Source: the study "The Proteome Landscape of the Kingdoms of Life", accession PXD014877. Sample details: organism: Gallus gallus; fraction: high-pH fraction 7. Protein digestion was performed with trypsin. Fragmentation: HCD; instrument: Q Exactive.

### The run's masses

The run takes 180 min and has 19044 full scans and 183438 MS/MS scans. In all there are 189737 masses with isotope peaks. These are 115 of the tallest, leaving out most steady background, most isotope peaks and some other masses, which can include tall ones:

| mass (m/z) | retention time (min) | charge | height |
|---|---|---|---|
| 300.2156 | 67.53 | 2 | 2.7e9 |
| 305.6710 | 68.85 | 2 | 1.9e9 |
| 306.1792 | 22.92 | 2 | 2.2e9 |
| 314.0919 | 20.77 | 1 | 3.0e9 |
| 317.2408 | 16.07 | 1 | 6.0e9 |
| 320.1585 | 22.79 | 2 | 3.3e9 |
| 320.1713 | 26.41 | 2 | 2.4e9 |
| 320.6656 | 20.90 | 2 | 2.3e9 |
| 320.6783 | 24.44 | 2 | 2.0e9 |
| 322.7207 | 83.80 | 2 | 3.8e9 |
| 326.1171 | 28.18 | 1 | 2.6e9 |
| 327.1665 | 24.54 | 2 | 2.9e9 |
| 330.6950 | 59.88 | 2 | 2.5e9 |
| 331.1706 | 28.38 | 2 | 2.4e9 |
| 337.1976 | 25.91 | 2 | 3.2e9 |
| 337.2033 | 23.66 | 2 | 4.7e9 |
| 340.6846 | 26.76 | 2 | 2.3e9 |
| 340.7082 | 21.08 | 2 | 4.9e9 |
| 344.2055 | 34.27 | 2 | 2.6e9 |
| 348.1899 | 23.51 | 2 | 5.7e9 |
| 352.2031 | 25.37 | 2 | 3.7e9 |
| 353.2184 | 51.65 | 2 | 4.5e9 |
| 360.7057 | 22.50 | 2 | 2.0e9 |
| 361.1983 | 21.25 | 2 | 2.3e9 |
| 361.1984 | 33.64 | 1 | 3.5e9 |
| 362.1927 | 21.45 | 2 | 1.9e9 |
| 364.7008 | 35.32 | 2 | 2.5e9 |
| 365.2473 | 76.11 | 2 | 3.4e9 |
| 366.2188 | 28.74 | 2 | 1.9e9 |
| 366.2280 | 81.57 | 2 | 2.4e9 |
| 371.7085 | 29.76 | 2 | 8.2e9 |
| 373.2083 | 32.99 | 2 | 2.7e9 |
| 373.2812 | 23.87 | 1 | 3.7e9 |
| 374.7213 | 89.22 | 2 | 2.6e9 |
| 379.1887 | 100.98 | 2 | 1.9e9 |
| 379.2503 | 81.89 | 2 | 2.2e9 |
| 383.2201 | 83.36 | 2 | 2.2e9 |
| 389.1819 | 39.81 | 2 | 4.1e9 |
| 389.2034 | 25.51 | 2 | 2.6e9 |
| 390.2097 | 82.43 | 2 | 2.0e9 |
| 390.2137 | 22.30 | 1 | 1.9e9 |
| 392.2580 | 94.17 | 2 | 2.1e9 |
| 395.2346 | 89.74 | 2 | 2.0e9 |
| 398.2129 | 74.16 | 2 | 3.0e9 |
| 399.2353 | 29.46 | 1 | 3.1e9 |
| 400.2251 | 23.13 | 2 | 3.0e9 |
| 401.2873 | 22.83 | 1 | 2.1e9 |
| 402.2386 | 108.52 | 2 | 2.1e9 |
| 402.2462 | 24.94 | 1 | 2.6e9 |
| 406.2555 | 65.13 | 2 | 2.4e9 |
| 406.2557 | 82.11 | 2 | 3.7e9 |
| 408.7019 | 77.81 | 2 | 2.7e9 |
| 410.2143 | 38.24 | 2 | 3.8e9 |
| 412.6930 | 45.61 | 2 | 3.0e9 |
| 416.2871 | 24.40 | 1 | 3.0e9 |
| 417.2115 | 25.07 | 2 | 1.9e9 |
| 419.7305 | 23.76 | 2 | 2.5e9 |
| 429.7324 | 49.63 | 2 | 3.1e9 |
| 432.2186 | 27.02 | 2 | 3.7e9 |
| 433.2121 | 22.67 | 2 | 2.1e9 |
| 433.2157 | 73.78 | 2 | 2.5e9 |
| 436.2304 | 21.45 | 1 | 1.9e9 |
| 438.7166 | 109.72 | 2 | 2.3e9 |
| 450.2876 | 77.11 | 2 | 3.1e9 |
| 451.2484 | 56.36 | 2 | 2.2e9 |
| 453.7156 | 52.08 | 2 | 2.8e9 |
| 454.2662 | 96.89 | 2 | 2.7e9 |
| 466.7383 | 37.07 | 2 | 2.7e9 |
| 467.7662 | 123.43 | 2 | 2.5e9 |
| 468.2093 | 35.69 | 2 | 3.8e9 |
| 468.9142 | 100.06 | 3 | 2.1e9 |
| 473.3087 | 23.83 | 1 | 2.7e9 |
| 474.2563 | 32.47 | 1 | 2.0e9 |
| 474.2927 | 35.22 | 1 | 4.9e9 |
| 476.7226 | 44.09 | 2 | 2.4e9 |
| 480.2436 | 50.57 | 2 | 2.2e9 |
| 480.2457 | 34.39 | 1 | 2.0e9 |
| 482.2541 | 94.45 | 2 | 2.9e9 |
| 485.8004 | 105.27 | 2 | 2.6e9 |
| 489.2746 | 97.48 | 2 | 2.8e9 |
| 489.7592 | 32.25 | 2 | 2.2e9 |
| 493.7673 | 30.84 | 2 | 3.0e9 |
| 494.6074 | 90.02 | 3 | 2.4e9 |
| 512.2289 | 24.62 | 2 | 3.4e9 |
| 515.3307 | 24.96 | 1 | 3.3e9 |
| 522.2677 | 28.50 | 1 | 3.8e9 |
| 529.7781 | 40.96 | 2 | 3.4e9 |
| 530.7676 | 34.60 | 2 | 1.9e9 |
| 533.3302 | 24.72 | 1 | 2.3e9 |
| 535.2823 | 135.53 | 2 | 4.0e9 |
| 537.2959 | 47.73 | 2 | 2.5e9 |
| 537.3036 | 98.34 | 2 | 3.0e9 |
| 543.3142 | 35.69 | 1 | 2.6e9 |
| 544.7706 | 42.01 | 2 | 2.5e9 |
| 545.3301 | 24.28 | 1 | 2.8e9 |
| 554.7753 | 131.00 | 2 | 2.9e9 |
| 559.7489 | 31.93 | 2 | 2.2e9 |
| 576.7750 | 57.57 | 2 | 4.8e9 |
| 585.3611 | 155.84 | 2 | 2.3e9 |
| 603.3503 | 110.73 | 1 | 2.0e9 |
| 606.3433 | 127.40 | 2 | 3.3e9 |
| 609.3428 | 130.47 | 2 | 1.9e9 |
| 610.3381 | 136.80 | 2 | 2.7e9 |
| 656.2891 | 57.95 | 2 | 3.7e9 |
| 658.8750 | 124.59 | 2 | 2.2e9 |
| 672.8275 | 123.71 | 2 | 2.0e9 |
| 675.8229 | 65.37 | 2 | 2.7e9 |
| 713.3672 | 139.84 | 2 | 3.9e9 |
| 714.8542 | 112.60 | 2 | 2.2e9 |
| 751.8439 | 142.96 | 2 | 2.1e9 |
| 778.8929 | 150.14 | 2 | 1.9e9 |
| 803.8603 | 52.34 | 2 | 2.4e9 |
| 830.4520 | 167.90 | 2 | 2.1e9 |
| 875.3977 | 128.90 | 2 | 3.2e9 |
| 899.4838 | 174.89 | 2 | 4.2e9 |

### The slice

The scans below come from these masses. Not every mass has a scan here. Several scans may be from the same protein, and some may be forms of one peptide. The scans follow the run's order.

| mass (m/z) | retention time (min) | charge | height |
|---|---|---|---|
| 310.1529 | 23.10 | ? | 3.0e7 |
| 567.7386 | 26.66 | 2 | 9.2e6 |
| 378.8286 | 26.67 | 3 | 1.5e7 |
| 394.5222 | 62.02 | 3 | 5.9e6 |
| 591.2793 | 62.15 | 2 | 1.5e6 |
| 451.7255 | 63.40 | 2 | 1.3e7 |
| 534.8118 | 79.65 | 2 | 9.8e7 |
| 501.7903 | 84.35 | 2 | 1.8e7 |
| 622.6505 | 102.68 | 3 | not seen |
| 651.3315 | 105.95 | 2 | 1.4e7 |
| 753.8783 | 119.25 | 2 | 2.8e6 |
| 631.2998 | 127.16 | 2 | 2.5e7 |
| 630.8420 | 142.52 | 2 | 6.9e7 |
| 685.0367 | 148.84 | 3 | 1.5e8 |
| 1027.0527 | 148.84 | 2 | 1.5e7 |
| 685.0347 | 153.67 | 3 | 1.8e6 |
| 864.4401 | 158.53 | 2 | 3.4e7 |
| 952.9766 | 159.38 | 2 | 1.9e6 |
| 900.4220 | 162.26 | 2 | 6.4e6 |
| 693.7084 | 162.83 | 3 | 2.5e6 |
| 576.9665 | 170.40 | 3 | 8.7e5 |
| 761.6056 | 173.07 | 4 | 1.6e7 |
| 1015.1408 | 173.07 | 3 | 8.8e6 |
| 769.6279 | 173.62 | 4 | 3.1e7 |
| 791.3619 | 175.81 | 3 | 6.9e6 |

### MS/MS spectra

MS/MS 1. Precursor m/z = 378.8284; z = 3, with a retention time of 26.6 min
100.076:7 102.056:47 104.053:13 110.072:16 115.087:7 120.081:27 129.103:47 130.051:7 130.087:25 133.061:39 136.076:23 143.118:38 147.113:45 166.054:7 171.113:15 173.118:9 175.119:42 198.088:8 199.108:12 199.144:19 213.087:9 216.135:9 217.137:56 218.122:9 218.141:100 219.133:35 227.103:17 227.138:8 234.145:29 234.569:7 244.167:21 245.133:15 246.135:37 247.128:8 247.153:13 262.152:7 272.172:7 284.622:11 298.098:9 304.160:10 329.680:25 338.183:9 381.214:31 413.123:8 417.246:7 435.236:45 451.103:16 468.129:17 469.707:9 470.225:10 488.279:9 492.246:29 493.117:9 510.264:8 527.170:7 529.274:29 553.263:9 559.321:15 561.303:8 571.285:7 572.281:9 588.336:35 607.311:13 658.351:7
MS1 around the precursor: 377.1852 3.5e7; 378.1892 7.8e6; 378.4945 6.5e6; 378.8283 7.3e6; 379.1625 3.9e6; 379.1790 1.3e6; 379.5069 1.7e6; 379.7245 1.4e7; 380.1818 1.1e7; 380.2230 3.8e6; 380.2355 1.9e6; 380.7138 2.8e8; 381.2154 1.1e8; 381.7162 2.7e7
Peak identities: 147.113 y1 +K; 234.145 y2 +S; 381.214 y3 +F; 510.264 y4 +E; 607.311 y5 +P; 304.160 y5 2+; 527.170 b4; 129.103 y1-H2O; 130.087 y1-NH3; 216.135 y2-H2O; 492.246 y4-H2O; 413.123 int. C[Carbamidomethyl]HD; 102.056 imm. E; 110.072 imm. H; 120.081 imm. F
Top hit: NC[Carbamidomethyl]HDPEFSK selected as M+1 (high)
From: Copine-3 (CPNE1, A0A8V0ZZN9)

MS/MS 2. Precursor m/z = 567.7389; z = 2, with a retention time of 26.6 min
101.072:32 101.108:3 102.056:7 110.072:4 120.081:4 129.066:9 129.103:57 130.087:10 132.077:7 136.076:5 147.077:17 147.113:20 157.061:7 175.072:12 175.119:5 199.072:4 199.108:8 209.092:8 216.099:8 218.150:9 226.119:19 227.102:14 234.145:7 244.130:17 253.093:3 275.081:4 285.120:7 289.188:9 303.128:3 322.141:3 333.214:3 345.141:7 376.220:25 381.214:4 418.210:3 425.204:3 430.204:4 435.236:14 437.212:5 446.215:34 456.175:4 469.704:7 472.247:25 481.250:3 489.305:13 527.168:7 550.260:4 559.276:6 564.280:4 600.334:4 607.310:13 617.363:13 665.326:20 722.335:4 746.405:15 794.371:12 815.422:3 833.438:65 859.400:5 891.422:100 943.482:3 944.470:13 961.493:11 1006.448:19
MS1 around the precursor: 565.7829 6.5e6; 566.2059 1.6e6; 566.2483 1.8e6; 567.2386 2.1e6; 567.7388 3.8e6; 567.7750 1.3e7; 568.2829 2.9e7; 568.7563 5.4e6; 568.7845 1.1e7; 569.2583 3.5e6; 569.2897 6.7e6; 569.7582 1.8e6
Peak identities: 147.113 y1 +K; 234.145 y2 +S; 381.214 y3 +F; 607.310 y5 +PE; 722.335 y6 +D; 859.400 y7 +H; 430.204 y7 2+; 275.081 b2 +NC[Carbamidomethyl]; 527.168 b4 +HD; 129.103 y1-H2O; 130.087 y1-NH3; 101.108 imm. K; 102.056 imm. E; 110.072 imm. H; 120.081 imm. F
Top hit: NC[Carbamidomethyl]HDPEFSK selected as M+1 (fairly high)
From: Copine-3 (CPNE1, A0A8V0ZZN9)

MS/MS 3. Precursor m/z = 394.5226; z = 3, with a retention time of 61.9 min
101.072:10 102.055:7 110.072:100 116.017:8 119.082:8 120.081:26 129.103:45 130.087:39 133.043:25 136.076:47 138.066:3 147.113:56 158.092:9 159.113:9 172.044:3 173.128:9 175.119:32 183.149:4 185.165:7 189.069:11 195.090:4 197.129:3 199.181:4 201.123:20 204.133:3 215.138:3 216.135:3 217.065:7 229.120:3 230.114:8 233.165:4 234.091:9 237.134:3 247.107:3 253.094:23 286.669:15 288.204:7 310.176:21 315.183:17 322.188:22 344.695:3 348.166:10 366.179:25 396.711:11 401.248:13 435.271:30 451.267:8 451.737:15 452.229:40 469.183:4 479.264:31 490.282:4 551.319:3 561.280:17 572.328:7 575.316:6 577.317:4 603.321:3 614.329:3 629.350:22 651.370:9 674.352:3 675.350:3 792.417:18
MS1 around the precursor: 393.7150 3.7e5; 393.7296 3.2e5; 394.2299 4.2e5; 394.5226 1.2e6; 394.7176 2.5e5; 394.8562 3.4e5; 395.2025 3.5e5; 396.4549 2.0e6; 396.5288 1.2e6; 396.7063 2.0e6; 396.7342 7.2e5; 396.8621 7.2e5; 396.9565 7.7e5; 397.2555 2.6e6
Peak identities: 175.119 y1 +R; 322.188 y2 +F; 435.271 y3 +I; 572.328 y4 +H; 286.669 y4 2+; 629.350 y5 +G; 315.183 y5 2+; 792.417 y6 +Y; 396.711 y6 2+; 158.092 y1-NH3; 452.229 y7-NH3 2+; 133.043 a1; 234.091 a2; 230.114 int. TQ; 101.072 imm. Q; 110.072 imm. H; 120.081 imm. F; 136.076 imm. Y
Top hit: C[Carbamidomethyl]TQYGHIFR (high)
From: Malic enzyme (LOC121108229, A0A8V0YCT5)

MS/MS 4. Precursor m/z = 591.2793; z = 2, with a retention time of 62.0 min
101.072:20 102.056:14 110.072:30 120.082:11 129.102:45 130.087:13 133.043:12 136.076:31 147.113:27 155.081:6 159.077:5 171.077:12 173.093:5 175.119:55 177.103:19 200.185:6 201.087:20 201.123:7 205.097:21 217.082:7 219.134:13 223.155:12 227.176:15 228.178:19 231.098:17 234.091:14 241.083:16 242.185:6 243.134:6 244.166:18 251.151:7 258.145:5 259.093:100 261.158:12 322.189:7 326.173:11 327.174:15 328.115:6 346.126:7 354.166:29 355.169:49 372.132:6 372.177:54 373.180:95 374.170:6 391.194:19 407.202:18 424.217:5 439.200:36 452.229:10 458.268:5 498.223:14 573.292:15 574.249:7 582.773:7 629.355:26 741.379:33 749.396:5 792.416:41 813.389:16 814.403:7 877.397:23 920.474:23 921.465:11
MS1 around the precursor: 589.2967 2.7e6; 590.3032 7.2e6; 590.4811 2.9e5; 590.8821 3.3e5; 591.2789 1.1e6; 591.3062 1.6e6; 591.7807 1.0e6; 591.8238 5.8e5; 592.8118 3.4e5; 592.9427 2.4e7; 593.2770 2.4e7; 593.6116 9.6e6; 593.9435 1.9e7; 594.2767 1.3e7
Same neutral mass as scan 3, in a different charge state and at about the same time. Shared peaks include scan 3's y1, y2, y5 and y6.
Peak identities: 175.119 y1 +R; 322.189 y2 +F; 629.355 y5 +GHI; 792.416 y6 +Y; 920.474 y7 +Q; 452.229 y7-NH3 2+; 372.132 b3-H2O; 133.043 a1; 234.091 a2; 582.773 precursor-NH3 2+; 101.072 imm. Q; 110.072 imm. H; 120.082 imm. F; 136.076 imm. Y
Top hit: C[Carbamidomethyl]TQYGHIFR (high)
From: Malic enzyme (LOC121108229, A0A8V0YCT5)

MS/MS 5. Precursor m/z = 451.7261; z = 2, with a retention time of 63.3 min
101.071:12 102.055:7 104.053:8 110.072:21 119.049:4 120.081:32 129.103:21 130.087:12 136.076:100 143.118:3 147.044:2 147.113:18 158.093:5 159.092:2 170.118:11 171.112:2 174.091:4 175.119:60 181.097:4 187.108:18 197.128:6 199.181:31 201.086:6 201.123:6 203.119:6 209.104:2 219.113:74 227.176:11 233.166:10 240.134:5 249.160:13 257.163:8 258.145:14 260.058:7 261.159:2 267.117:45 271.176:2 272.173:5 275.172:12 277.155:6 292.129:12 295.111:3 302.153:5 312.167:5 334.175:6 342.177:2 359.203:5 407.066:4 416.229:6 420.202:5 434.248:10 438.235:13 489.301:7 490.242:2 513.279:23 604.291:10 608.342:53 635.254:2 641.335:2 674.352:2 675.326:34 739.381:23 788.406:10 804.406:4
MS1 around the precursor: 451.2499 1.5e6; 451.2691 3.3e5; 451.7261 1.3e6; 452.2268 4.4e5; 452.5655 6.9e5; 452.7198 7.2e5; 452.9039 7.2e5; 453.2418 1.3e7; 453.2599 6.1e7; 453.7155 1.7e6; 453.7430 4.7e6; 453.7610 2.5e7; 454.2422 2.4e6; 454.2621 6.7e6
Peak identities: 147.113 y1 +K; 275.172 y2 +Q; 438.235 y3 +Y; 608.342 y5 +GL; 739.381 y6 +M; 295.111 b2 +YM; 129.103 y1-H2O; 130.087 y1-NH3; 257.163 y2-H2O; 258.145 y2-NH3; 267.117 a2; 302.153 int. MGL; 334.175 int. GLY; 101.071 imm. Q; 104.053 imm. M; 136.076 imm. Y
Top hit: YMGLYQK (fairly high); alternatively YMAVYQK (very low)
The evidence is split between these peptides.
From: Malic enzyme (LOC121108229, A0A8V0YCT5)

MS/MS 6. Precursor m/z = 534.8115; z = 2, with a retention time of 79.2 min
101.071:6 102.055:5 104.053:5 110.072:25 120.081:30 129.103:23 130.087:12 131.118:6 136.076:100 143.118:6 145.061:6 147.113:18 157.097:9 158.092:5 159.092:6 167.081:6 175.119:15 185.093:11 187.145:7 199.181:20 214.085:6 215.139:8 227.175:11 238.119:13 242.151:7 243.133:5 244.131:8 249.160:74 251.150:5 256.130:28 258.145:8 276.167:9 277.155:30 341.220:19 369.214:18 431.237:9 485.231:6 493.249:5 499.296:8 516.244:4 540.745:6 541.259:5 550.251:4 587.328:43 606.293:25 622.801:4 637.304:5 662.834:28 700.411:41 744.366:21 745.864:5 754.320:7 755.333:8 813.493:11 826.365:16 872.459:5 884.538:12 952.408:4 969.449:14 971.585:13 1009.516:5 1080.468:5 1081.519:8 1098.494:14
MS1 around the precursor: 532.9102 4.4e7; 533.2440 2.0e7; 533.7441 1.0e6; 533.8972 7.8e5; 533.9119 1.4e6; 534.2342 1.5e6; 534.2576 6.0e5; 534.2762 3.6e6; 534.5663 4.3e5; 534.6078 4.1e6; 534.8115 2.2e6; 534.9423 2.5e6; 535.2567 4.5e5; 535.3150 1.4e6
Peak identities: 175.119 y1 +R; 431.237 y5; 587.328 y7 +GV; 700.411 y8 +I; 813.493 y9 +I; 884.538 y10 +A; 185.093 b2 +PS; 256.130 b3 +A; 369.214 b4 +I; 158.092 y1-NH3; 167.081 b2-H2O; 238.119 b3-H2O; 157.097 a2; 341.220 a4
Top hit: PSAIIGVAGAGR (high)
From: Malic enzyme (LOC121108229, A0A8V0YCT5)

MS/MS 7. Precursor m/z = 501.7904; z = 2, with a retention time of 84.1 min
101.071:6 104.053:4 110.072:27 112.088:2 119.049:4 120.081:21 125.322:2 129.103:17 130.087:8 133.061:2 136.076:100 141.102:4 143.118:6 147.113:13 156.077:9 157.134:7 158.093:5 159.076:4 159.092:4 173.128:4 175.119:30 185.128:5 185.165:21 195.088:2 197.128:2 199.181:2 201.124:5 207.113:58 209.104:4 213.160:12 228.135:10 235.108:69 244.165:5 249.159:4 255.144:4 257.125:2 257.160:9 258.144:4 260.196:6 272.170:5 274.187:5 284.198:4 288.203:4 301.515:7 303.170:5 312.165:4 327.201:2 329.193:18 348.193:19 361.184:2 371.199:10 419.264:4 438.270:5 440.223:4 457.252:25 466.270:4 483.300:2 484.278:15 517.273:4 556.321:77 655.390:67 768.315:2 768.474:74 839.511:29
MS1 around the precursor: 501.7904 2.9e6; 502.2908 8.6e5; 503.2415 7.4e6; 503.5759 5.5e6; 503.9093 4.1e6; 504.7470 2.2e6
Peak identities: 175.119 y1 +R; 272.170 y2 +P; 329.193 y3 +G; 457.252 y4 +Q; 556.321 y5 +V; 655.390 y6 +V; 768.474 y7 +L; 839.511 y8 +A; 235.108 b2 +YA; 348.193 b3 +L; 158.093 y1-NH3; 255.144 y2-NH3; 312.165 y3-NH3; 440.223 y4-NH3; 207.113 a2; 157.134 int. AL-CO; 185.128 int. AL; 185.165 int. LV-CO; 213.160 int. LV; 228.135 int. VQ; 284.198 int. ALV; 327.201 int. VVQ; 101.071 imm. Q; 112.088 imm. R-NH3; 136.076 imm. Y
Top hit: YALVVQGPR (high)
From: Proton-activated chloride channel (TMEM206, A0A8V0ZH83)

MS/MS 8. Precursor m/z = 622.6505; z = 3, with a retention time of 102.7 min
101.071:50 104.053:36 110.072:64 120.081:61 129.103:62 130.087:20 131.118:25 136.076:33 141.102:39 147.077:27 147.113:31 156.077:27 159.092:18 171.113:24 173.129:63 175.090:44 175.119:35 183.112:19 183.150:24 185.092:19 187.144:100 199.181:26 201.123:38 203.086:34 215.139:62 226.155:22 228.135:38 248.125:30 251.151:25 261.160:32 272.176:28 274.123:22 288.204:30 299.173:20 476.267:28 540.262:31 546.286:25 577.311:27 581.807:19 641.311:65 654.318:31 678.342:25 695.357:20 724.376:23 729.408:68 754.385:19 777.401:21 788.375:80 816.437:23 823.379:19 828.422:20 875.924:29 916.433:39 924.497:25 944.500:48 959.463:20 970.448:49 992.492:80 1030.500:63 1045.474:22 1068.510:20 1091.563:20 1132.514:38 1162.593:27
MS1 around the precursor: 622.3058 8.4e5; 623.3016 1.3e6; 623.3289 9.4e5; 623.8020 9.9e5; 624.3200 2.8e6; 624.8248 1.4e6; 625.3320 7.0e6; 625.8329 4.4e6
Peak identities: nothing assigned
Top hit: unidentified

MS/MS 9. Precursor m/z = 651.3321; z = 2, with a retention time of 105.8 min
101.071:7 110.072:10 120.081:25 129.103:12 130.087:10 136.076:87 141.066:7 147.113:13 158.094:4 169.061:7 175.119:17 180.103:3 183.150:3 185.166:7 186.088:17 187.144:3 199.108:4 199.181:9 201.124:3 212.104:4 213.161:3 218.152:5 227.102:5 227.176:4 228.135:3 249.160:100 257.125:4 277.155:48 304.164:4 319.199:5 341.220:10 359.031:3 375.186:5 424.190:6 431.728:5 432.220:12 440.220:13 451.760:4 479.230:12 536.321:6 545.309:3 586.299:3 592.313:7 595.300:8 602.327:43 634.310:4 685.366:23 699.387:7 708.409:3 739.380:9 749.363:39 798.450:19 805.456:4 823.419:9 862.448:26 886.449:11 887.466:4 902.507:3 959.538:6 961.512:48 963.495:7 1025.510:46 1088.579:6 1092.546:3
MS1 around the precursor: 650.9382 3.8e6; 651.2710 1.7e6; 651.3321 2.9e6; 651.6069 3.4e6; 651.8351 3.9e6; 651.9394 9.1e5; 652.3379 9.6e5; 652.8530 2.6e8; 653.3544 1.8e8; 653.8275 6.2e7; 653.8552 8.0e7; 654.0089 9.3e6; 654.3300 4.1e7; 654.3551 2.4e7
Peak identities: 175.119 y1 +R; 304.164 y2 +E; 432.220 y3 +Q; 545.309 y4 +I; 602.327 y5 +G; 749.363 y6 +M[Oxidation]; 375.186 y6 2+; 862.448 y7 +L; 431.728 y7 2+; 1025.510 y8 +Y; 277.155 b2 +YI; 440.220 b3 +Y; 158.094 y1-NH3; 685.366 y6-CH4SO; 798.450 y7-CH4SO; 961.512 y8-CH4SO; 249.160 a2; 424.190 int. YLM[Oxidation]; 101.071 imm. Q; 136.076 imm. Y
Top hit: YIYLM[Oxidation]GIQER (medium); alternatively YIYIM[Oxidation]GIQER (very low)
Leucine and isoleucine cannot be told apart here.
From: Malic enzyme (LOC121108229, A0A8V0YCT5)

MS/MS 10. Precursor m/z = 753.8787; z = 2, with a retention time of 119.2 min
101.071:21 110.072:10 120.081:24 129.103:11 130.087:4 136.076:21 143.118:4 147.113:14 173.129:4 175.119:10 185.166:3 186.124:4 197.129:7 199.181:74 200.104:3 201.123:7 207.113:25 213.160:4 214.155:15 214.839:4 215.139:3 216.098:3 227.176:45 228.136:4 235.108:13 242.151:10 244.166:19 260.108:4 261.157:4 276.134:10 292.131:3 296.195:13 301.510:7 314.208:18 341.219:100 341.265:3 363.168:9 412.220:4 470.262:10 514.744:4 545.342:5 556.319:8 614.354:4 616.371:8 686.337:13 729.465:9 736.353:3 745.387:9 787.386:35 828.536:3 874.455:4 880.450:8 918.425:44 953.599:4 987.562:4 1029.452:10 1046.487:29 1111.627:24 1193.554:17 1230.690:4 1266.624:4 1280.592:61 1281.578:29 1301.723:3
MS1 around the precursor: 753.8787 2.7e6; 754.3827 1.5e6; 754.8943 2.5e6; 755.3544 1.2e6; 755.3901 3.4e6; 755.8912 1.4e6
Peak identities: 147.113 y1 +K; 244.166 y2 +P; 341.219 y3 +P; 470.262 y4 +E; 686.337 y6 +SE; 787.386 y7 +T; 918.425 y8 +M; 1046.487 y9 +Q; 1193.554 y10 +F; 1280.592 y11 +S; 227.176 b2 +LL; 314.208 b3 +S; 129.103 y1-H2O; 130.087 y1-NH3; 1029.452 y9-NH3; 514.744 y9-H2O 2+; 296.195 b3-H2O; 199.181 a2; 173.129 int. LS-CO; 201.123 int. LS; 207.113 int. SF-CO; 235.108 int. SF; 260.108 int. QM; 276.134 int. FQ; 363.168 int. SFQ; 101.071 imm. Q; 120.081 imm. F
Top hit: LLSFQMTSEEPPK (high)
From: Epithelial cell transforming 2 (ECT2, A0A8V0Z6H0)

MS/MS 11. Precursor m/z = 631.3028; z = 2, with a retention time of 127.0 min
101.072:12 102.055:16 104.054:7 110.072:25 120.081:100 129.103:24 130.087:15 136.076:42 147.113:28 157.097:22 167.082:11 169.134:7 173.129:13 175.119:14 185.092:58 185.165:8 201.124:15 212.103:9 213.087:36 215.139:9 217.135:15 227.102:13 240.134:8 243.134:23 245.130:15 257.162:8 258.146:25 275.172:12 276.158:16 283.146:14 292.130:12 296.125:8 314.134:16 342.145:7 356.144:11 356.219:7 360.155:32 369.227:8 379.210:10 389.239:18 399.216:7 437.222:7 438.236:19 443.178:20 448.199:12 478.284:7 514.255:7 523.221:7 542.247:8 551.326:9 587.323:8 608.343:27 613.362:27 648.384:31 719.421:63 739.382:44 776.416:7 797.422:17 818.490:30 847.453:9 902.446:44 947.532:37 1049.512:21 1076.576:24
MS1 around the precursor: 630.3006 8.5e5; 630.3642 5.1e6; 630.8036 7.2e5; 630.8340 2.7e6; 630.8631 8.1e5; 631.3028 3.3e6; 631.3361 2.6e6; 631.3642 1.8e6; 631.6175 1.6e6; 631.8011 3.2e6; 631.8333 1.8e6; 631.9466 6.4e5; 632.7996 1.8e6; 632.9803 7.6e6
Against scan 5, the neutral mass is about 359.15 Da heavier. Shared peaks include scan 5's y1, y2, y3, y5 and y6.
Peak identities: 147.113 y1 +K; 275.172 y2 +Q; 438.236 y3 +Y; 551.326 y4 +L; 608.343 y5 +G; 739.382 y6 +M; 902.446 y7 +Y; 1049.512 y8 +F; 213.087 b2 +DP; 360.155 b3 +F; 523.221 b4 +Y; 129.103 y1-H2O; 130.087 y1-NH3; 257.162 y2-H2O; 258.146 y2-NH3; 342.145 b3-H2O; 185.092 a2; 217.135 int. PF-CO; 245.130 int. PF; 292.130 int. YQ; 101.072 imm. Q; 104.054 imm. M; 120.081 imm. F; 136.076 imm. Y
Top hit: DPFYMGLYQK (high)
From: Malic enzyme (LOC121108229, A0A8V0YCT5)
Looks chimeric with: SPEEVAGLVGFR/2 at m/z 630.83, with 175.119 y1; 314.134 b3; 379.210 y3; 443.178 b4; 542.247 b5; 648.384 y6; 719.421 y7; 818.490 y8; 947.532 y9; 1076.576 y10

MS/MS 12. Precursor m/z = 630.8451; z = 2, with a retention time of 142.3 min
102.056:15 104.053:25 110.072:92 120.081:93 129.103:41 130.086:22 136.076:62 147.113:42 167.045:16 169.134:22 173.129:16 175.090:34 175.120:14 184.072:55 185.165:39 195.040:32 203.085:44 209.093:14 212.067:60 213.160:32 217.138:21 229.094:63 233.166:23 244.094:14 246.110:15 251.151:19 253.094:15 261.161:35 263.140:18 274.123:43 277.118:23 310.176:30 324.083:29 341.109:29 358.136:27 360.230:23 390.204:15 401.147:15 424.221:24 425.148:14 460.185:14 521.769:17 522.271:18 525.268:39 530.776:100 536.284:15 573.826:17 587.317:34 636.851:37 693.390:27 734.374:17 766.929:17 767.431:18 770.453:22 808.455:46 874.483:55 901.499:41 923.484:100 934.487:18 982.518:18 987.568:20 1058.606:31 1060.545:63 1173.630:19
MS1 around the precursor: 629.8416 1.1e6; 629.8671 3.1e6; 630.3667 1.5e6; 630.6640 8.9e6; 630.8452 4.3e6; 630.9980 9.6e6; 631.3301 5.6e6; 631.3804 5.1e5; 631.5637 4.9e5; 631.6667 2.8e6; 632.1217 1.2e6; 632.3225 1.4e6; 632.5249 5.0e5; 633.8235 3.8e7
Peak identities: 874.483 y7; 987.568 y8 +I; 1058.606 y9 +A; 203.085 b2 +MA; 274.123 b3 +A; 982.518 b9; 261.161 y2-H2O; 175.090 a2; 104.053 imm. M; 120.081 imm. F
Top hit: MAAINDRPIIF (low)
From: Malic enzyme (LOC121108229, A0A8V0YCT5), if the peptide is right

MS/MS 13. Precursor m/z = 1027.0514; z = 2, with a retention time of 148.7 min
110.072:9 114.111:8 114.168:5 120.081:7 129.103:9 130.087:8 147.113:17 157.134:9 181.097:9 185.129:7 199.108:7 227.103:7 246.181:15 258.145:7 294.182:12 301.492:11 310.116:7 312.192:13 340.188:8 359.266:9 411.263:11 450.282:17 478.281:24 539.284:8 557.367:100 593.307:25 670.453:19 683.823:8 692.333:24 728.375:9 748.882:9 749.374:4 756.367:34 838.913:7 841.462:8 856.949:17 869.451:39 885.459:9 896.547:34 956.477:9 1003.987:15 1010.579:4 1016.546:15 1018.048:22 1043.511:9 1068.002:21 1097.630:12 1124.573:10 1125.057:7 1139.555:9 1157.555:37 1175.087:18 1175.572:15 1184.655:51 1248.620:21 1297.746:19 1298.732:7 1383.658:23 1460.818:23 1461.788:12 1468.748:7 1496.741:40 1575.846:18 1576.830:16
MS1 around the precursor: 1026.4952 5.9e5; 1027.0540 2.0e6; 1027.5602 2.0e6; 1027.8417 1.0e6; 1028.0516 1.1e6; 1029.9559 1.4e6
Peak identities: 147.113 y1 +K; 246.181 y2 +V; 359.266 y3 +L; 557.367 y5 +PT; 670.453 y6 +L; 896.547 y8 +PE; 1010.579 y9 +N; 1097.630 y10 +S; 1184.655 y11 +S; 1297.746 y12 +I; 1460.818 y13 +Y; 1575.846 y14 +D; 856.949 y15 2+ +H; 885.459 y16 2+ +G; 478.281 b5; 593.307 b6 +D; 756.367 b7 +Y; 869.451 b8 +I; 956.477 b9 +S; 1043.511 b10 +S; 1157.555 b11 +N; 1383.658 b13 +PE; 692.333 b13 2+; 1496.741 b14 +L; 748.882 b14 2+; 129.103 y1-H2O; 130.087 y1-NH3; 1139.555 b11-H2O; 683.823 b13-NH3 2+; 838.913 b16-H2O 2+; 450.282 a5; 728.375 a7; 841.462 a8; 1468.748 a14; 1018.048 precursor-H2O 2+; 181.097 int. PT-H2O; 199.108 int. PT; 227.103 int. PE; 294.182 int. LPT-H2O; 310.116 int. GHD; 312.192 int. LPT; 340.188 int. PEL; 411.263 int. PTLV; 110.072 imm. H
Top hit: LGLGHDYISSNPELPTLVK (high)
From: Abhydrolase domain containing 12B (ABHD12B, A0A8V0ZB68)

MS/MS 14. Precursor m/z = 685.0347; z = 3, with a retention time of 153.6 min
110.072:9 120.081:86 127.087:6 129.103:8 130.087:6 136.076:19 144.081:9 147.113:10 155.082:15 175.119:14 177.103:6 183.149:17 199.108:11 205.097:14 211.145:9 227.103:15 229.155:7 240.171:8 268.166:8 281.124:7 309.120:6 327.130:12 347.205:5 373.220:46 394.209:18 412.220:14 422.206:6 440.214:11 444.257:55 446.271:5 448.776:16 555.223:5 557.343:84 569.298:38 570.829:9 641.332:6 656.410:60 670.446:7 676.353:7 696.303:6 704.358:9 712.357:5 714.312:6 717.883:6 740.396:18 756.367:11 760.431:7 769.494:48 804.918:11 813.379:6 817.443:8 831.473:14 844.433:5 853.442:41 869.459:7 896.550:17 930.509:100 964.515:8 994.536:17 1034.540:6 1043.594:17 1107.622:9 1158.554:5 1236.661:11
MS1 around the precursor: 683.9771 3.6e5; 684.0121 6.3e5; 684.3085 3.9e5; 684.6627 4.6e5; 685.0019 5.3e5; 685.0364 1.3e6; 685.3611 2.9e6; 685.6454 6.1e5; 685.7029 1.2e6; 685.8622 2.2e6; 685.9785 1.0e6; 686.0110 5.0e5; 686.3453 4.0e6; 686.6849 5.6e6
Same neutral mass as scan 13, in a different charge state, but 5 min later. Shared peaks include that scan's b7, b8, y1, y6 and y8.
Peak identities: 147.113 y1 +K; 670.446 y6; 896.550 y8 +PE; 448.776 y8 2+; 756.367 b7; 869.459 b8 +I; 129.103 y1-H2O; 130.087 y1-NH3; 229.155 y2-NH3; 110.072 imm. H; 136.076 imm. Y
Top hit: LGLGHDYISSNPELPTLVK (fairly high)
From: Abhydrolase domain containing 12B (ABHD12B, A0A8V0ZB68)

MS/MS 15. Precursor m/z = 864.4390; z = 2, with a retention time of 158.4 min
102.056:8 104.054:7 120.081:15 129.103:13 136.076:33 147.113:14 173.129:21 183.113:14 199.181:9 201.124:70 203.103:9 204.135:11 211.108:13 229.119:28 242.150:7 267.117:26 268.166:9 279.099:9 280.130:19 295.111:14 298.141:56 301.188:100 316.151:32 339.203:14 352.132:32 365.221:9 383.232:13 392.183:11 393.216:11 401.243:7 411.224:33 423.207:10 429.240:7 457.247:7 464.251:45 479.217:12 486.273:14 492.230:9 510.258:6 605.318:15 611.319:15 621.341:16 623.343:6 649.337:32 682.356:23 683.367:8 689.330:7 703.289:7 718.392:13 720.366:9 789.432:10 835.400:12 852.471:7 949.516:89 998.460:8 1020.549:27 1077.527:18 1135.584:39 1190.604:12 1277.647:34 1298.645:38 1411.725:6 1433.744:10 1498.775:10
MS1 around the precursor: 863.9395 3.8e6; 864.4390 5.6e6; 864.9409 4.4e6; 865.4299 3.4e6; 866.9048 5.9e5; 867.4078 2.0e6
Peak identities: 147.113 y1 +K; 204.135 y2 +G; 301.188 y3 +P; 464.251 y4 +Y; 611.319 y5 +F; 682.356 y6 +A; 852.471 y8 +GI; 949.516 y9 +P; 1020.549 y10 +A; 1135.584 y11 +D; 1298.645 y12 +Y; 1411.725 y13 +L; 1498.775 y14 +S; 229.119 b2 +EV; 316.151 b3 +S; 429.240 b4 +L; 129.103 y1-H2O; 211.108 b2-H2O; 298.141 b3-H2O; 411.224 b4-H2O; 102.056 a1; 201.124 a2; 401.243 a4; 242.150 int. GIA; 268.166 int. PGI; 279.099 int. YD; 339.203 int. APGI; 392.183 int. LYD; 479.217 int. SLYD; 486.273 int. PGIAF; 649.337 int. PGIAFY; 120.081 imm. F; 136.076 imm. Y
Top hit: EVSLYDAPGIAFYPGK selected as M+1 (high)
From: Proton-activated chloride channel (TMEM206, A0A8V0ZH83)

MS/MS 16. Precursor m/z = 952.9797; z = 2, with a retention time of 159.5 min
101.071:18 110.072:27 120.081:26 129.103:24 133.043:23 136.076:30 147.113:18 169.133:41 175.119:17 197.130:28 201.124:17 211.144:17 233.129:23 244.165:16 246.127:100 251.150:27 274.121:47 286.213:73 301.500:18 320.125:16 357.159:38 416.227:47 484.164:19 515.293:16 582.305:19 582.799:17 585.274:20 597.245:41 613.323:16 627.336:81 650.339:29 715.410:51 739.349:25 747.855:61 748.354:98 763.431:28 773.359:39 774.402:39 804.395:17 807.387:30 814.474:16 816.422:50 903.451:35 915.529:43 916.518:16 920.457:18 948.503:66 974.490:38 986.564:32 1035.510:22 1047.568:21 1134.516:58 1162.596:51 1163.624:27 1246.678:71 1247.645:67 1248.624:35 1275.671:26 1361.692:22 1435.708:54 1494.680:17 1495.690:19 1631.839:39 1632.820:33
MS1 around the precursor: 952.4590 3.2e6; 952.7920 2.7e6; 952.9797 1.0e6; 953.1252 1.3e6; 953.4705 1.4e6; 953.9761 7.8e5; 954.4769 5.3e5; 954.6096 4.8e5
Peak identities: 147.113 y1 +K; 948.503 y9; 1047.568 y10 +V; 1162.596 y11 +D; 1275.671 y12 +I; 1435.708 y13 +C[Carbamidomethyl]; 1631.839 y15 +PV; 816.422 y15 2+; 274.121 b2 +C[Carbamidomethyl]L; 129.103 y1-H2O; 133.043 a1; 246.127 a2; 357.159 int. PVC[Carbamidomethyl]; 585.274 int. PVC[Carbamidomethyl]ID
Top hit: C[Carbamidomethyl]LPVC[Carbamidomethyl]IDVGTDNTSLLK (fairly high)
From: Malic enzyme (LOC121108229, A0A8V0YCT5)

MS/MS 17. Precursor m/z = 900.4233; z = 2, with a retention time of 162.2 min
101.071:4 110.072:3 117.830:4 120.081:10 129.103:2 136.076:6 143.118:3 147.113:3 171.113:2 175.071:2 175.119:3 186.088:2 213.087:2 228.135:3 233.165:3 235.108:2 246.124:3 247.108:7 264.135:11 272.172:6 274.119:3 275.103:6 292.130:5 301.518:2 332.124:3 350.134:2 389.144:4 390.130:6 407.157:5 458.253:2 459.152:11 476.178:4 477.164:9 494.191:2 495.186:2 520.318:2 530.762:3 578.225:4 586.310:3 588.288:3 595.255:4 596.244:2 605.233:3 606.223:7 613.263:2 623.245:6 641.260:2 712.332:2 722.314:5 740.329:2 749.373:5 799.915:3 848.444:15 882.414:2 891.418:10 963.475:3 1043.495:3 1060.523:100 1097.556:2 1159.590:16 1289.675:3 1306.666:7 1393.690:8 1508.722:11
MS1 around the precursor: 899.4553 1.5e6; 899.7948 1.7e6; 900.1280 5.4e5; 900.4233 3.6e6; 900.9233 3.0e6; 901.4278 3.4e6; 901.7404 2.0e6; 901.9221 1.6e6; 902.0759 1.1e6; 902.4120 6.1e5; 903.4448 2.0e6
Peak identities: 175.119 y1 +R; 272.172 y2 +P; 458.253 y3 +W; 586.310 y4 +Q; 749.373 y5 +Y; 848.444 y6 +V; 963.475 y7 +D; 1060.523 y8 +P; 530.762 y8 2+; 1159.590 y9 +V; 1306.666 y10 +F; 1393.690 y11 +S; 1508.722 y12 +D; 292.130 b2 +QY; 407.157 b3 +D; 494.191 b4 +S; 641.260 b5 +F; 740.329 b6 +V; 1043.495 y8-NH3; 274.119 b2-H2O; 275.103 b2-NH3; 389.144 b3-H2O; 390.130 b3-NH3; 476.178 b4-H2O; 477.164 b4-NH3; 623.245 b5-H2O; 722.314 b6-H2O; 101.071 a1; 264.135 a2; 613.263 a5; 712.332 a6; 891.418 precursor-H2O 2+; 213.087 int. PD; 235.108 int. SF; 332.124 int. DSF-H2O; 350.134 int. DSF; 120.081 imm. F; 136.076 imm. Y
Top hit: QYDSFVPDVYQWPR (high)
From: Malic enzyme (LOC121108229, A0A8V0YCT5)

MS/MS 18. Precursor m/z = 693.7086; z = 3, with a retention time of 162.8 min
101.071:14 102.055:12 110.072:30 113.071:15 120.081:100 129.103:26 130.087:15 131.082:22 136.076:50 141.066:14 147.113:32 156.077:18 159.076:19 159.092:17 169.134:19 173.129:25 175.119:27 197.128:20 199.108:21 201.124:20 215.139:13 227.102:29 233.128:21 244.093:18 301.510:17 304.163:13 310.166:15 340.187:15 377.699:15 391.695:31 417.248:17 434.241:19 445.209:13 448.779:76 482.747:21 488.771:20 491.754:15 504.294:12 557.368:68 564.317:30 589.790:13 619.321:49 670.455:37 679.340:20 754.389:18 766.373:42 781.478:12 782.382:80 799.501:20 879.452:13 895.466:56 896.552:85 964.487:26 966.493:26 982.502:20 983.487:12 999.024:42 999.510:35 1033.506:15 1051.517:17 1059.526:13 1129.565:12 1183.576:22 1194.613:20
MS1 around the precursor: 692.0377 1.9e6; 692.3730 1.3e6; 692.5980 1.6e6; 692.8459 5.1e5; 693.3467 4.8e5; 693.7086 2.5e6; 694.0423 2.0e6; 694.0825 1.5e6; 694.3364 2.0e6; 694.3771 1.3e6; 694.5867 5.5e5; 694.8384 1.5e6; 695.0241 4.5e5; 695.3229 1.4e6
Against scan 13, this peptide measures about 26.02 Da heavier. Recurring here: scan 13's y1, y5, y6 and y8. Shifted by that mass: that scan's b5 to 504.294, b6 to 619.321, b7 to 782.382, b8 to 895.466, b9 to 982.502.
Peak identities: 147.113 y1 +K; 557.368 y5; 670.455 y6 +L; 799.501 y7 +E; 896.552 y8 +P; 448.779 y8 2+; 197.128 b2 +[Delta:H(2)C(2)]-LG; 504.294 b5 +LGH; 619.321 b6 +D; 310.166 b6 2+; 782.382 b7 +Y; 391.695 b7 2+; 895.466 b8 +I; 982.502 b9 +S; 491.754 b9 2+; 1183.576 b11 +SN; 129.103 y1-H2O; 130.087 y1-NH3; 781.478 y7-H2O; 964.487 b9-H2O; 482.747 b9-H2O 2+; 1051.517 b10-H2O; 169.134 a2; 754.389 a7; 173.129 int. IS-CO; 199.108 int. PT; 201.124 int. IS; 215.139 int. TL; 227.102 int. PE; 340.187 int. PEL; 102.055 imm. E; 110.072 imm. H; 136.076 imm. Y
Top hit: [Delta:H(2)C(2)]-LGLGHDYISSNPELPTLVK (medium)
From: Abhydrolase domain containing 12B (ABHD12B, A0A8V0ZB68), if the peptide is right

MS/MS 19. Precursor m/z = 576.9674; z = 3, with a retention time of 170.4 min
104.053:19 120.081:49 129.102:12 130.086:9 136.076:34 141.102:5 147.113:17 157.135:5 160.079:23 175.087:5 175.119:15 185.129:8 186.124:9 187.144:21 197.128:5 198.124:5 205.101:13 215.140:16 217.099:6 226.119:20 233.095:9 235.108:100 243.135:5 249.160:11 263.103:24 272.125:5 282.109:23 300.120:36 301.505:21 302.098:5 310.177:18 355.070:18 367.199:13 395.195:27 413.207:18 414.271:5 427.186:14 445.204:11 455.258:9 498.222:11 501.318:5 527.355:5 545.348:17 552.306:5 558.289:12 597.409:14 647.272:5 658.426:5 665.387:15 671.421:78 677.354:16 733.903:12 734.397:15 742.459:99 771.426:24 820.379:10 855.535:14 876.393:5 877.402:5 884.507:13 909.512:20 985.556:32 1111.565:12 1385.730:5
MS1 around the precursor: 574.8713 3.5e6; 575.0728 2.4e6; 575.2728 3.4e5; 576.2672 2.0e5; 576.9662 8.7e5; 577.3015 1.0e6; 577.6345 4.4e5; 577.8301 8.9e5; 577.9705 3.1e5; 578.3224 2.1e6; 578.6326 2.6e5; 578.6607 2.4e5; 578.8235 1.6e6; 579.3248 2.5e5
Peak identities: 147.113 y1 +K; 310.177 y2 +Y; 552.306 y4 +EL; 665.387 y5 +L; 909.512 y7 +PF; 455.258 y7 2+; 1111.565 y9 +SD; 677.354 y11 2+ +GK[Carbamidomethyl]; 733.903 y12 2+ +L; 263.103 b2 +DF; 820.379 b7; 129.102 y1-H2O; 130.086 y1-NH3; 235.108 a2; 282.109 int. SDP-H2O; 300.120 int. SDP; 445.204 int. GK[Carbamidomethyl]SD; 120.081 imm. F; 136.076 imm. Y
Top hit: DFLGK[Carbamidomethyl]SDPFLELYK (medium)
From: Copine-3 (CPNE1, A0A8V0ZZN9), if the peptide is right

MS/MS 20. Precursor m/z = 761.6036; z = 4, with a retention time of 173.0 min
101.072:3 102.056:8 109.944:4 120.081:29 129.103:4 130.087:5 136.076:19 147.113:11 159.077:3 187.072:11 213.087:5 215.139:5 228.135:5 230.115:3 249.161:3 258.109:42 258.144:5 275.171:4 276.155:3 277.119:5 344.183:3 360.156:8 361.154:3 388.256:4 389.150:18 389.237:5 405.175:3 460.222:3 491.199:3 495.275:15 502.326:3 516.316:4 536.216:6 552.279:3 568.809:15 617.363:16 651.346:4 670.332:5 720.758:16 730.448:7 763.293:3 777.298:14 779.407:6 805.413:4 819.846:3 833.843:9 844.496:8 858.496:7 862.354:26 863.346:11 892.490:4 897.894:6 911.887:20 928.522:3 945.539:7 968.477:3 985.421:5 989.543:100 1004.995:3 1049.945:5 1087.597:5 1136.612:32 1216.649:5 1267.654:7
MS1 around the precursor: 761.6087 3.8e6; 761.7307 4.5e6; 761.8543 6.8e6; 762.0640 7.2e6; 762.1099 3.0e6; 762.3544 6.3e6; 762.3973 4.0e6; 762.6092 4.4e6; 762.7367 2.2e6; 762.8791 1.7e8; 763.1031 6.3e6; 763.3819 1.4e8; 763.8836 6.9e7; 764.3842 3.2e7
Peak identities: 147.113 y1 +K; 275.171 y2 +Q; 388.256 y3 +L; 516.316 y4 +Q; 617.363 y5 +T; 730.448 y6 +L; 844.496 y7 +N; 945.539 y8 +T; 228.135 b2 +VQ; 720.758 b13 2+; 777.298 b14 2+ +L; 833.843 b15 2+ +I; 862.354 b16 2+ +G; 911.887 b17 2+ +V; 985.421 b18 2+ +F; 1049.945 b19 2+ +E; 129.103 y1-H2O; 130.087 y1-NH3; 258.144 y2-NH3; 101.072 imm. Q; 102.056 imm. E; 120.081 imm. F
Top hit: VQC[Carbamidomethyl]SDHDSDGSHDLIGVFETNLTQLQK (high)
From: Copine-3 (CPNE1, A0A8V0ZZN9)

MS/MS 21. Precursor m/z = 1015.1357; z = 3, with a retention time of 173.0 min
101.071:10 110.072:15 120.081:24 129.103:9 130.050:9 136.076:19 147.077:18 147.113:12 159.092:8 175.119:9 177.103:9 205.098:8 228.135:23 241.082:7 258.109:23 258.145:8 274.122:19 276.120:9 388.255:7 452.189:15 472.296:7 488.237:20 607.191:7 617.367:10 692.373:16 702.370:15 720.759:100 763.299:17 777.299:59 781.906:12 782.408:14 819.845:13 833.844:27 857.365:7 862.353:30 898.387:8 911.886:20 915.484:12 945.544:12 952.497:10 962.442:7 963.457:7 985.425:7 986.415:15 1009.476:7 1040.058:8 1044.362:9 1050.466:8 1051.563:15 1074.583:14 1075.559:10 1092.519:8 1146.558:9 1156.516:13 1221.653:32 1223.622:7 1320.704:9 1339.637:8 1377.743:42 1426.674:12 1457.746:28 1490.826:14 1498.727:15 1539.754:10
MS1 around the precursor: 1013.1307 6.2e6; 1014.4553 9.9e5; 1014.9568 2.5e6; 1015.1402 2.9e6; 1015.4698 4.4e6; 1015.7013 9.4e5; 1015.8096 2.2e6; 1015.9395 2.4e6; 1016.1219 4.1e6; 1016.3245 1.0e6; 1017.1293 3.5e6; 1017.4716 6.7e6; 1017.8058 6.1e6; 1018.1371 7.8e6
The same neutral mass as scan 20, at another charge and at about the same time. Recurring here: that scan's b15 2+, b16 2+, b17 2+, b18 2+, y1, y3, y5 and y8.
Peak identities: 147.113 y1 +K; 388.255 y3 +LQ; 617.367 y5 +TQ; 945.544 y8 +TNL; 1074.583 y9 +E; 1221.653 y10 +F; 1320.704 y11 +V; 1377.743 y12 +G; 1490.826 y13 +I; 228.135 b2 +VQ; 1044.362 b9; 720.759 b13 2+; 777.299 b14 2+ +L; 833.844 b15 2+ +I; 862.353 b16 2+ +G; 911.886 b17 2+ +V; 985.425 b18 2+ +F; 129.103 y1-H2O; 258.145 y2-NH3; 1009.476 precursor-NH3 3+; 101.071 imm. Q; 110.072 imm. H; 120.081 imm. F
Top hit: VQC[Carbamidomethyl]SDHDSDGSHDLIGVFETNLTQLQK (fairly high)
From: Copine-3 (CPNE1, A0A8V0ZZN9)

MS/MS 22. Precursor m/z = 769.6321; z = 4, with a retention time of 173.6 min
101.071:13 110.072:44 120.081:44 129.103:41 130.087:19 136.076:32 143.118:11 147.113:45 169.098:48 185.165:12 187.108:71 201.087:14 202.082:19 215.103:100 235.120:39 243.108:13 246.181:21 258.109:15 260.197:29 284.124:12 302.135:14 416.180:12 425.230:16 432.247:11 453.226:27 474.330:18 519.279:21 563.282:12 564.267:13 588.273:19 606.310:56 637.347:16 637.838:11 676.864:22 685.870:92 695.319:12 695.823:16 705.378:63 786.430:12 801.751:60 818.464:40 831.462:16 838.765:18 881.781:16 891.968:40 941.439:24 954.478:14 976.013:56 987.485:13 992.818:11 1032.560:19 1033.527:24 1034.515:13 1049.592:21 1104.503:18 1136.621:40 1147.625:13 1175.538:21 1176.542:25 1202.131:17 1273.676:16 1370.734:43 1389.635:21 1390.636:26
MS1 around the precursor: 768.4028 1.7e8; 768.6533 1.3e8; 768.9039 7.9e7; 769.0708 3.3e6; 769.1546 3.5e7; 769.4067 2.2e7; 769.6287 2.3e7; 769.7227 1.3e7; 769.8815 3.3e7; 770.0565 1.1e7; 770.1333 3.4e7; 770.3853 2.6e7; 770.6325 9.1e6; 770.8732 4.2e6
Peak identities: 147.113 y1 +K; 260.197 y2 +L; 474.330 y4 +TL; 1049.592 y9; 1136.621 y10 +S; 1273.676 y11 +H; 637.347 y11 2+; 425.230 y11 3+; 1370.734 y12 +P; 685.870 y12 2+; 891.968 y16 2+; 976.013 y18 2+ +PA; 1202.131 y22 2+; 801.751 y22 3+; 954.478 y26 3+; 992.818 y27 3+ +D; 215.103 b2 +VD; 302.135 b3 +S; 416.180 b4 +N; 1390.636 b13; 695.823 b13 2+; 129.103 y1-H2O; 130.087 y1-NH3; 1032.560 y9-NH3; 676.864 y12-H2O 2+; 284.124 b3-H2O; 187.108 a2; 169.098 int. PA; 201.087 int. EA; 202.082 int. SN; 235.120 int. HP; 243.108 int. NQ; 258.109 int. QE; 453.226 int. PFAH; 101.071 imm. Q; 110.072 imm. H; 120.081 imm. F
Top hit: VDSNQEPFAHPAPDSIPHSFEEAVTLLK (high)
From: Malic enzyme (LOC121108229, A0A8V0YCT5)

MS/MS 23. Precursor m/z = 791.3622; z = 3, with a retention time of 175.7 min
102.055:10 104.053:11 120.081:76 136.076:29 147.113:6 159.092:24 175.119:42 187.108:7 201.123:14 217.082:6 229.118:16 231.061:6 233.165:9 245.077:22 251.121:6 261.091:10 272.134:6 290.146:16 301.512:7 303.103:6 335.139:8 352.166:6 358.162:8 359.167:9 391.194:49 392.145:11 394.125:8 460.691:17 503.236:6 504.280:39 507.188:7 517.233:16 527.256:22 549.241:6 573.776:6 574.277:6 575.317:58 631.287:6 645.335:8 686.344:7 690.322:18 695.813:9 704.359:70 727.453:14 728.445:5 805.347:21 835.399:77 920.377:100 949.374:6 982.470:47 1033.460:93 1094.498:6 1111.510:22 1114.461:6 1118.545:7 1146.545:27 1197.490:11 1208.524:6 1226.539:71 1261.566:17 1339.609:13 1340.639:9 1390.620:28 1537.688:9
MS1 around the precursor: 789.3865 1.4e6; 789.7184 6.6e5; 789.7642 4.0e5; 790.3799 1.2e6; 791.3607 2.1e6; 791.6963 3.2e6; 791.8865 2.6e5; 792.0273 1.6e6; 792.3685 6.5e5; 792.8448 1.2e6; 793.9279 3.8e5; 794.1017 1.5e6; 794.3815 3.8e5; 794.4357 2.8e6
Peak identities: 175.119 y1 +R; 290.146 y2 +D; 391.194 y3 +T; 504.280 y4 +I; 575.317 y5 +A; 704.359 y6 +E; 835.399 y7 +M; 982.470 y8 +F; 1111.510 y9 +E; 1226.539 y10 +D; 272.134 b2 +DR; 359.167 b3 +S; 527.256 b5 +PA; 690.322 b6 +Y; 805.347 b7 +D; 920.377 b8 +D; 460.691 b8 2+; 1033.460 b9 +L; 517.233 b9 2+; 1146.545 b10 +I; 573.776 b10 2+; 1261.566 b11 +D; 631.287 b11 2+; 1390.620 b12 +E; 695.813 b12 2+; 1537.688 b13 +F; 686.344 y6-H2O; 1208.524 y10-H2O; 1118.545 a10; 201.123 int. DL-CO; 217.082 int. TD; 229.118 int. DL; 231.061 int. DD; 245.077 int. DE; 261.091 int. ME; 358.162 int. IDE; 392.145 int. DEF; 394.125 int. YDD; 102.055 imm. E; 104.053 imm. M; 120.081 imm. F; 136.076 imm. Y; 574.277 b10 2+ M+1
Top hit: DRSPAYDDLIDEFMEAITDR (high)
From: Malic enzyme (LOC121108229, A0A8V0YCT5)

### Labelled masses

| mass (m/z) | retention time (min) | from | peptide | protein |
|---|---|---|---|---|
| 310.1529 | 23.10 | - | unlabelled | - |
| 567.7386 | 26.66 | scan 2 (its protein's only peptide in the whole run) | NC[Carbamidomethyl]HDPEFSK selected as M+1 | CPNE1 (rests on one peptide) |
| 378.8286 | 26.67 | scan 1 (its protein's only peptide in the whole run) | NC[Carbamidomethyl]HDPEFSK selected as M+1 | CPNE1 (rests on one peptide) |
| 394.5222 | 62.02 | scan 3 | C[Carbamidomethyl]TQYGHIFR | Malic enzyme (A0A8V0YCT5) |
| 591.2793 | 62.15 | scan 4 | C[Carbamidomethyl]TQYGHIFR | Malic enzyme (A0A8V0YCT5) |
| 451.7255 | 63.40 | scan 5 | YMGLYQK | Malic enzyme (A0A8V0YCT5) |
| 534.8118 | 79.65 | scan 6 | PSAIIGVAGAGR | Malic enzyme (A0A8V0YCT5) |
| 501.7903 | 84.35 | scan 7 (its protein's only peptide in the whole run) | YALVVQGPR | TMEM206 (rests on one peptide) |
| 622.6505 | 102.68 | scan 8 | unlabelled | - |
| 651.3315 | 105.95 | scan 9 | YIYLM[Oxidation]GIQER (I or L uncertain) | Malic enzyme (A0A8V0YCT5) |
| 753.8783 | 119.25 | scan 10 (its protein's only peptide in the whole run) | LLSFQMTSEEPPK | ECT2 (rests on one peptide) |
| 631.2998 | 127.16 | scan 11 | DPFYMGLYQK | Malic enzyme (A0A8V0YCT5) |
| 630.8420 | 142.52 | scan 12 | MAAINDRPIIF (uncertain) | Malic enzyme (A0A8V0YCT5), if the peptide is right |
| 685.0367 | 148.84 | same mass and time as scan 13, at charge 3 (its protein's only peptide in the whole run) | LGLGHDYISSNPELPTLVK | ABHD12B (rests on one peptide) |
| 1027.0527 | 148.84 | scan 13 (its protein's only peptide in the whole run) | LGLGHDYISSNPELPTLVK | ABHD12B (rests on one peptide) |
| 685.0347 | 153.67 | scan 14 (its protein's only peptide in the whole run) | LGLGHDYISSNPELPTLVK | ABHD12B (rests on one peptide) |
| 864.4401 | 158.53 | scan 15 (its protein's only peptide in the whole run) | EVSLYDAPGIAFYPGK selected as M+1 | TMEM206 (rests on one peptide) |
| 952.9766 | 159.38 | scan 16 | C[Carbamidomethyl]LPVC[Carbamidomethyl]IDVGTDNTSLLK | Malic enzyme (A0A8V0YCT5) |
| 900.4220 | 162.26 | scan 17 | QYDSFVPDVYQWPR | Malic enzyme (A0A8V0YCT5) |
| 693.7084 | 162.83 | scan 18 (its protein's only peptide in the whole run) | [Delta:H(2)C(2)]-LGLGHDYISSNPELPTLVK (uncertain) | ABHD12B, if the peptide is right (rests on one peptide) |
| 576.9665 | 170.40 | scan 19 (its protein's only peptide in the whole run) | DFLGK[Carbamidomethyl]SDPFLELYK (uncertain) | CPNE1, if the peptide is right (rests on one peptide) |
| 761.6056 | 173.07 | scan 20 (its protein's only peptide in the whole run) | VQC[Carbamidomethyl]SDHDSDGSHDLIGVFETNLTQLQK | CPNE1 (rests on one peptide) |
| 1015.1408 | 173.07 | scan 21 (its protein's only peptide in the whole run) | VQC[Carbamidomethyl]SDHDSDGSHDLIGVFETNLTQLQK | CPNE1 (rests on one peptide) |
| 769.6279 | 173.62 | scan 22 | VDSNQEPFAHPAPDSIPHSFEEAVTLLK | Malic enzyme (A0A8V0YCT5) |
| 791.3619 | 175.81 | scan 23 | DRSPAYDDLIDEFMEAITDR | Malic enzyme (A0A8V0YCT5) |

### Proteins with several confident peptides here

- Scans 1, 2, 20 and 21: 2 peptides of Copine-3 (CPNE1, A0A8V0ZZN9). These scans cover residues 51-59 and 210-236 of its 521 residues. Scan 19 may belong here too.
- Scans 3, 4, 5, 6, 9, 11, 16, 17, 22 and 23: 9 peptides of Malic enzyme (LOC121108229, A0A8V0YCT5). These scans cover residues 76-85, 114-122, 192-218, 220-239, 383-422 and 586-599 of its 603 residues. Scan 12 may belong here too.
- Scans 7 and 15: 2 peptides of Proton-activated chloride channel (TMEM206, A0A8V0ZH83). These scans cover residues 111-126 and 172-180 of its 354 residues.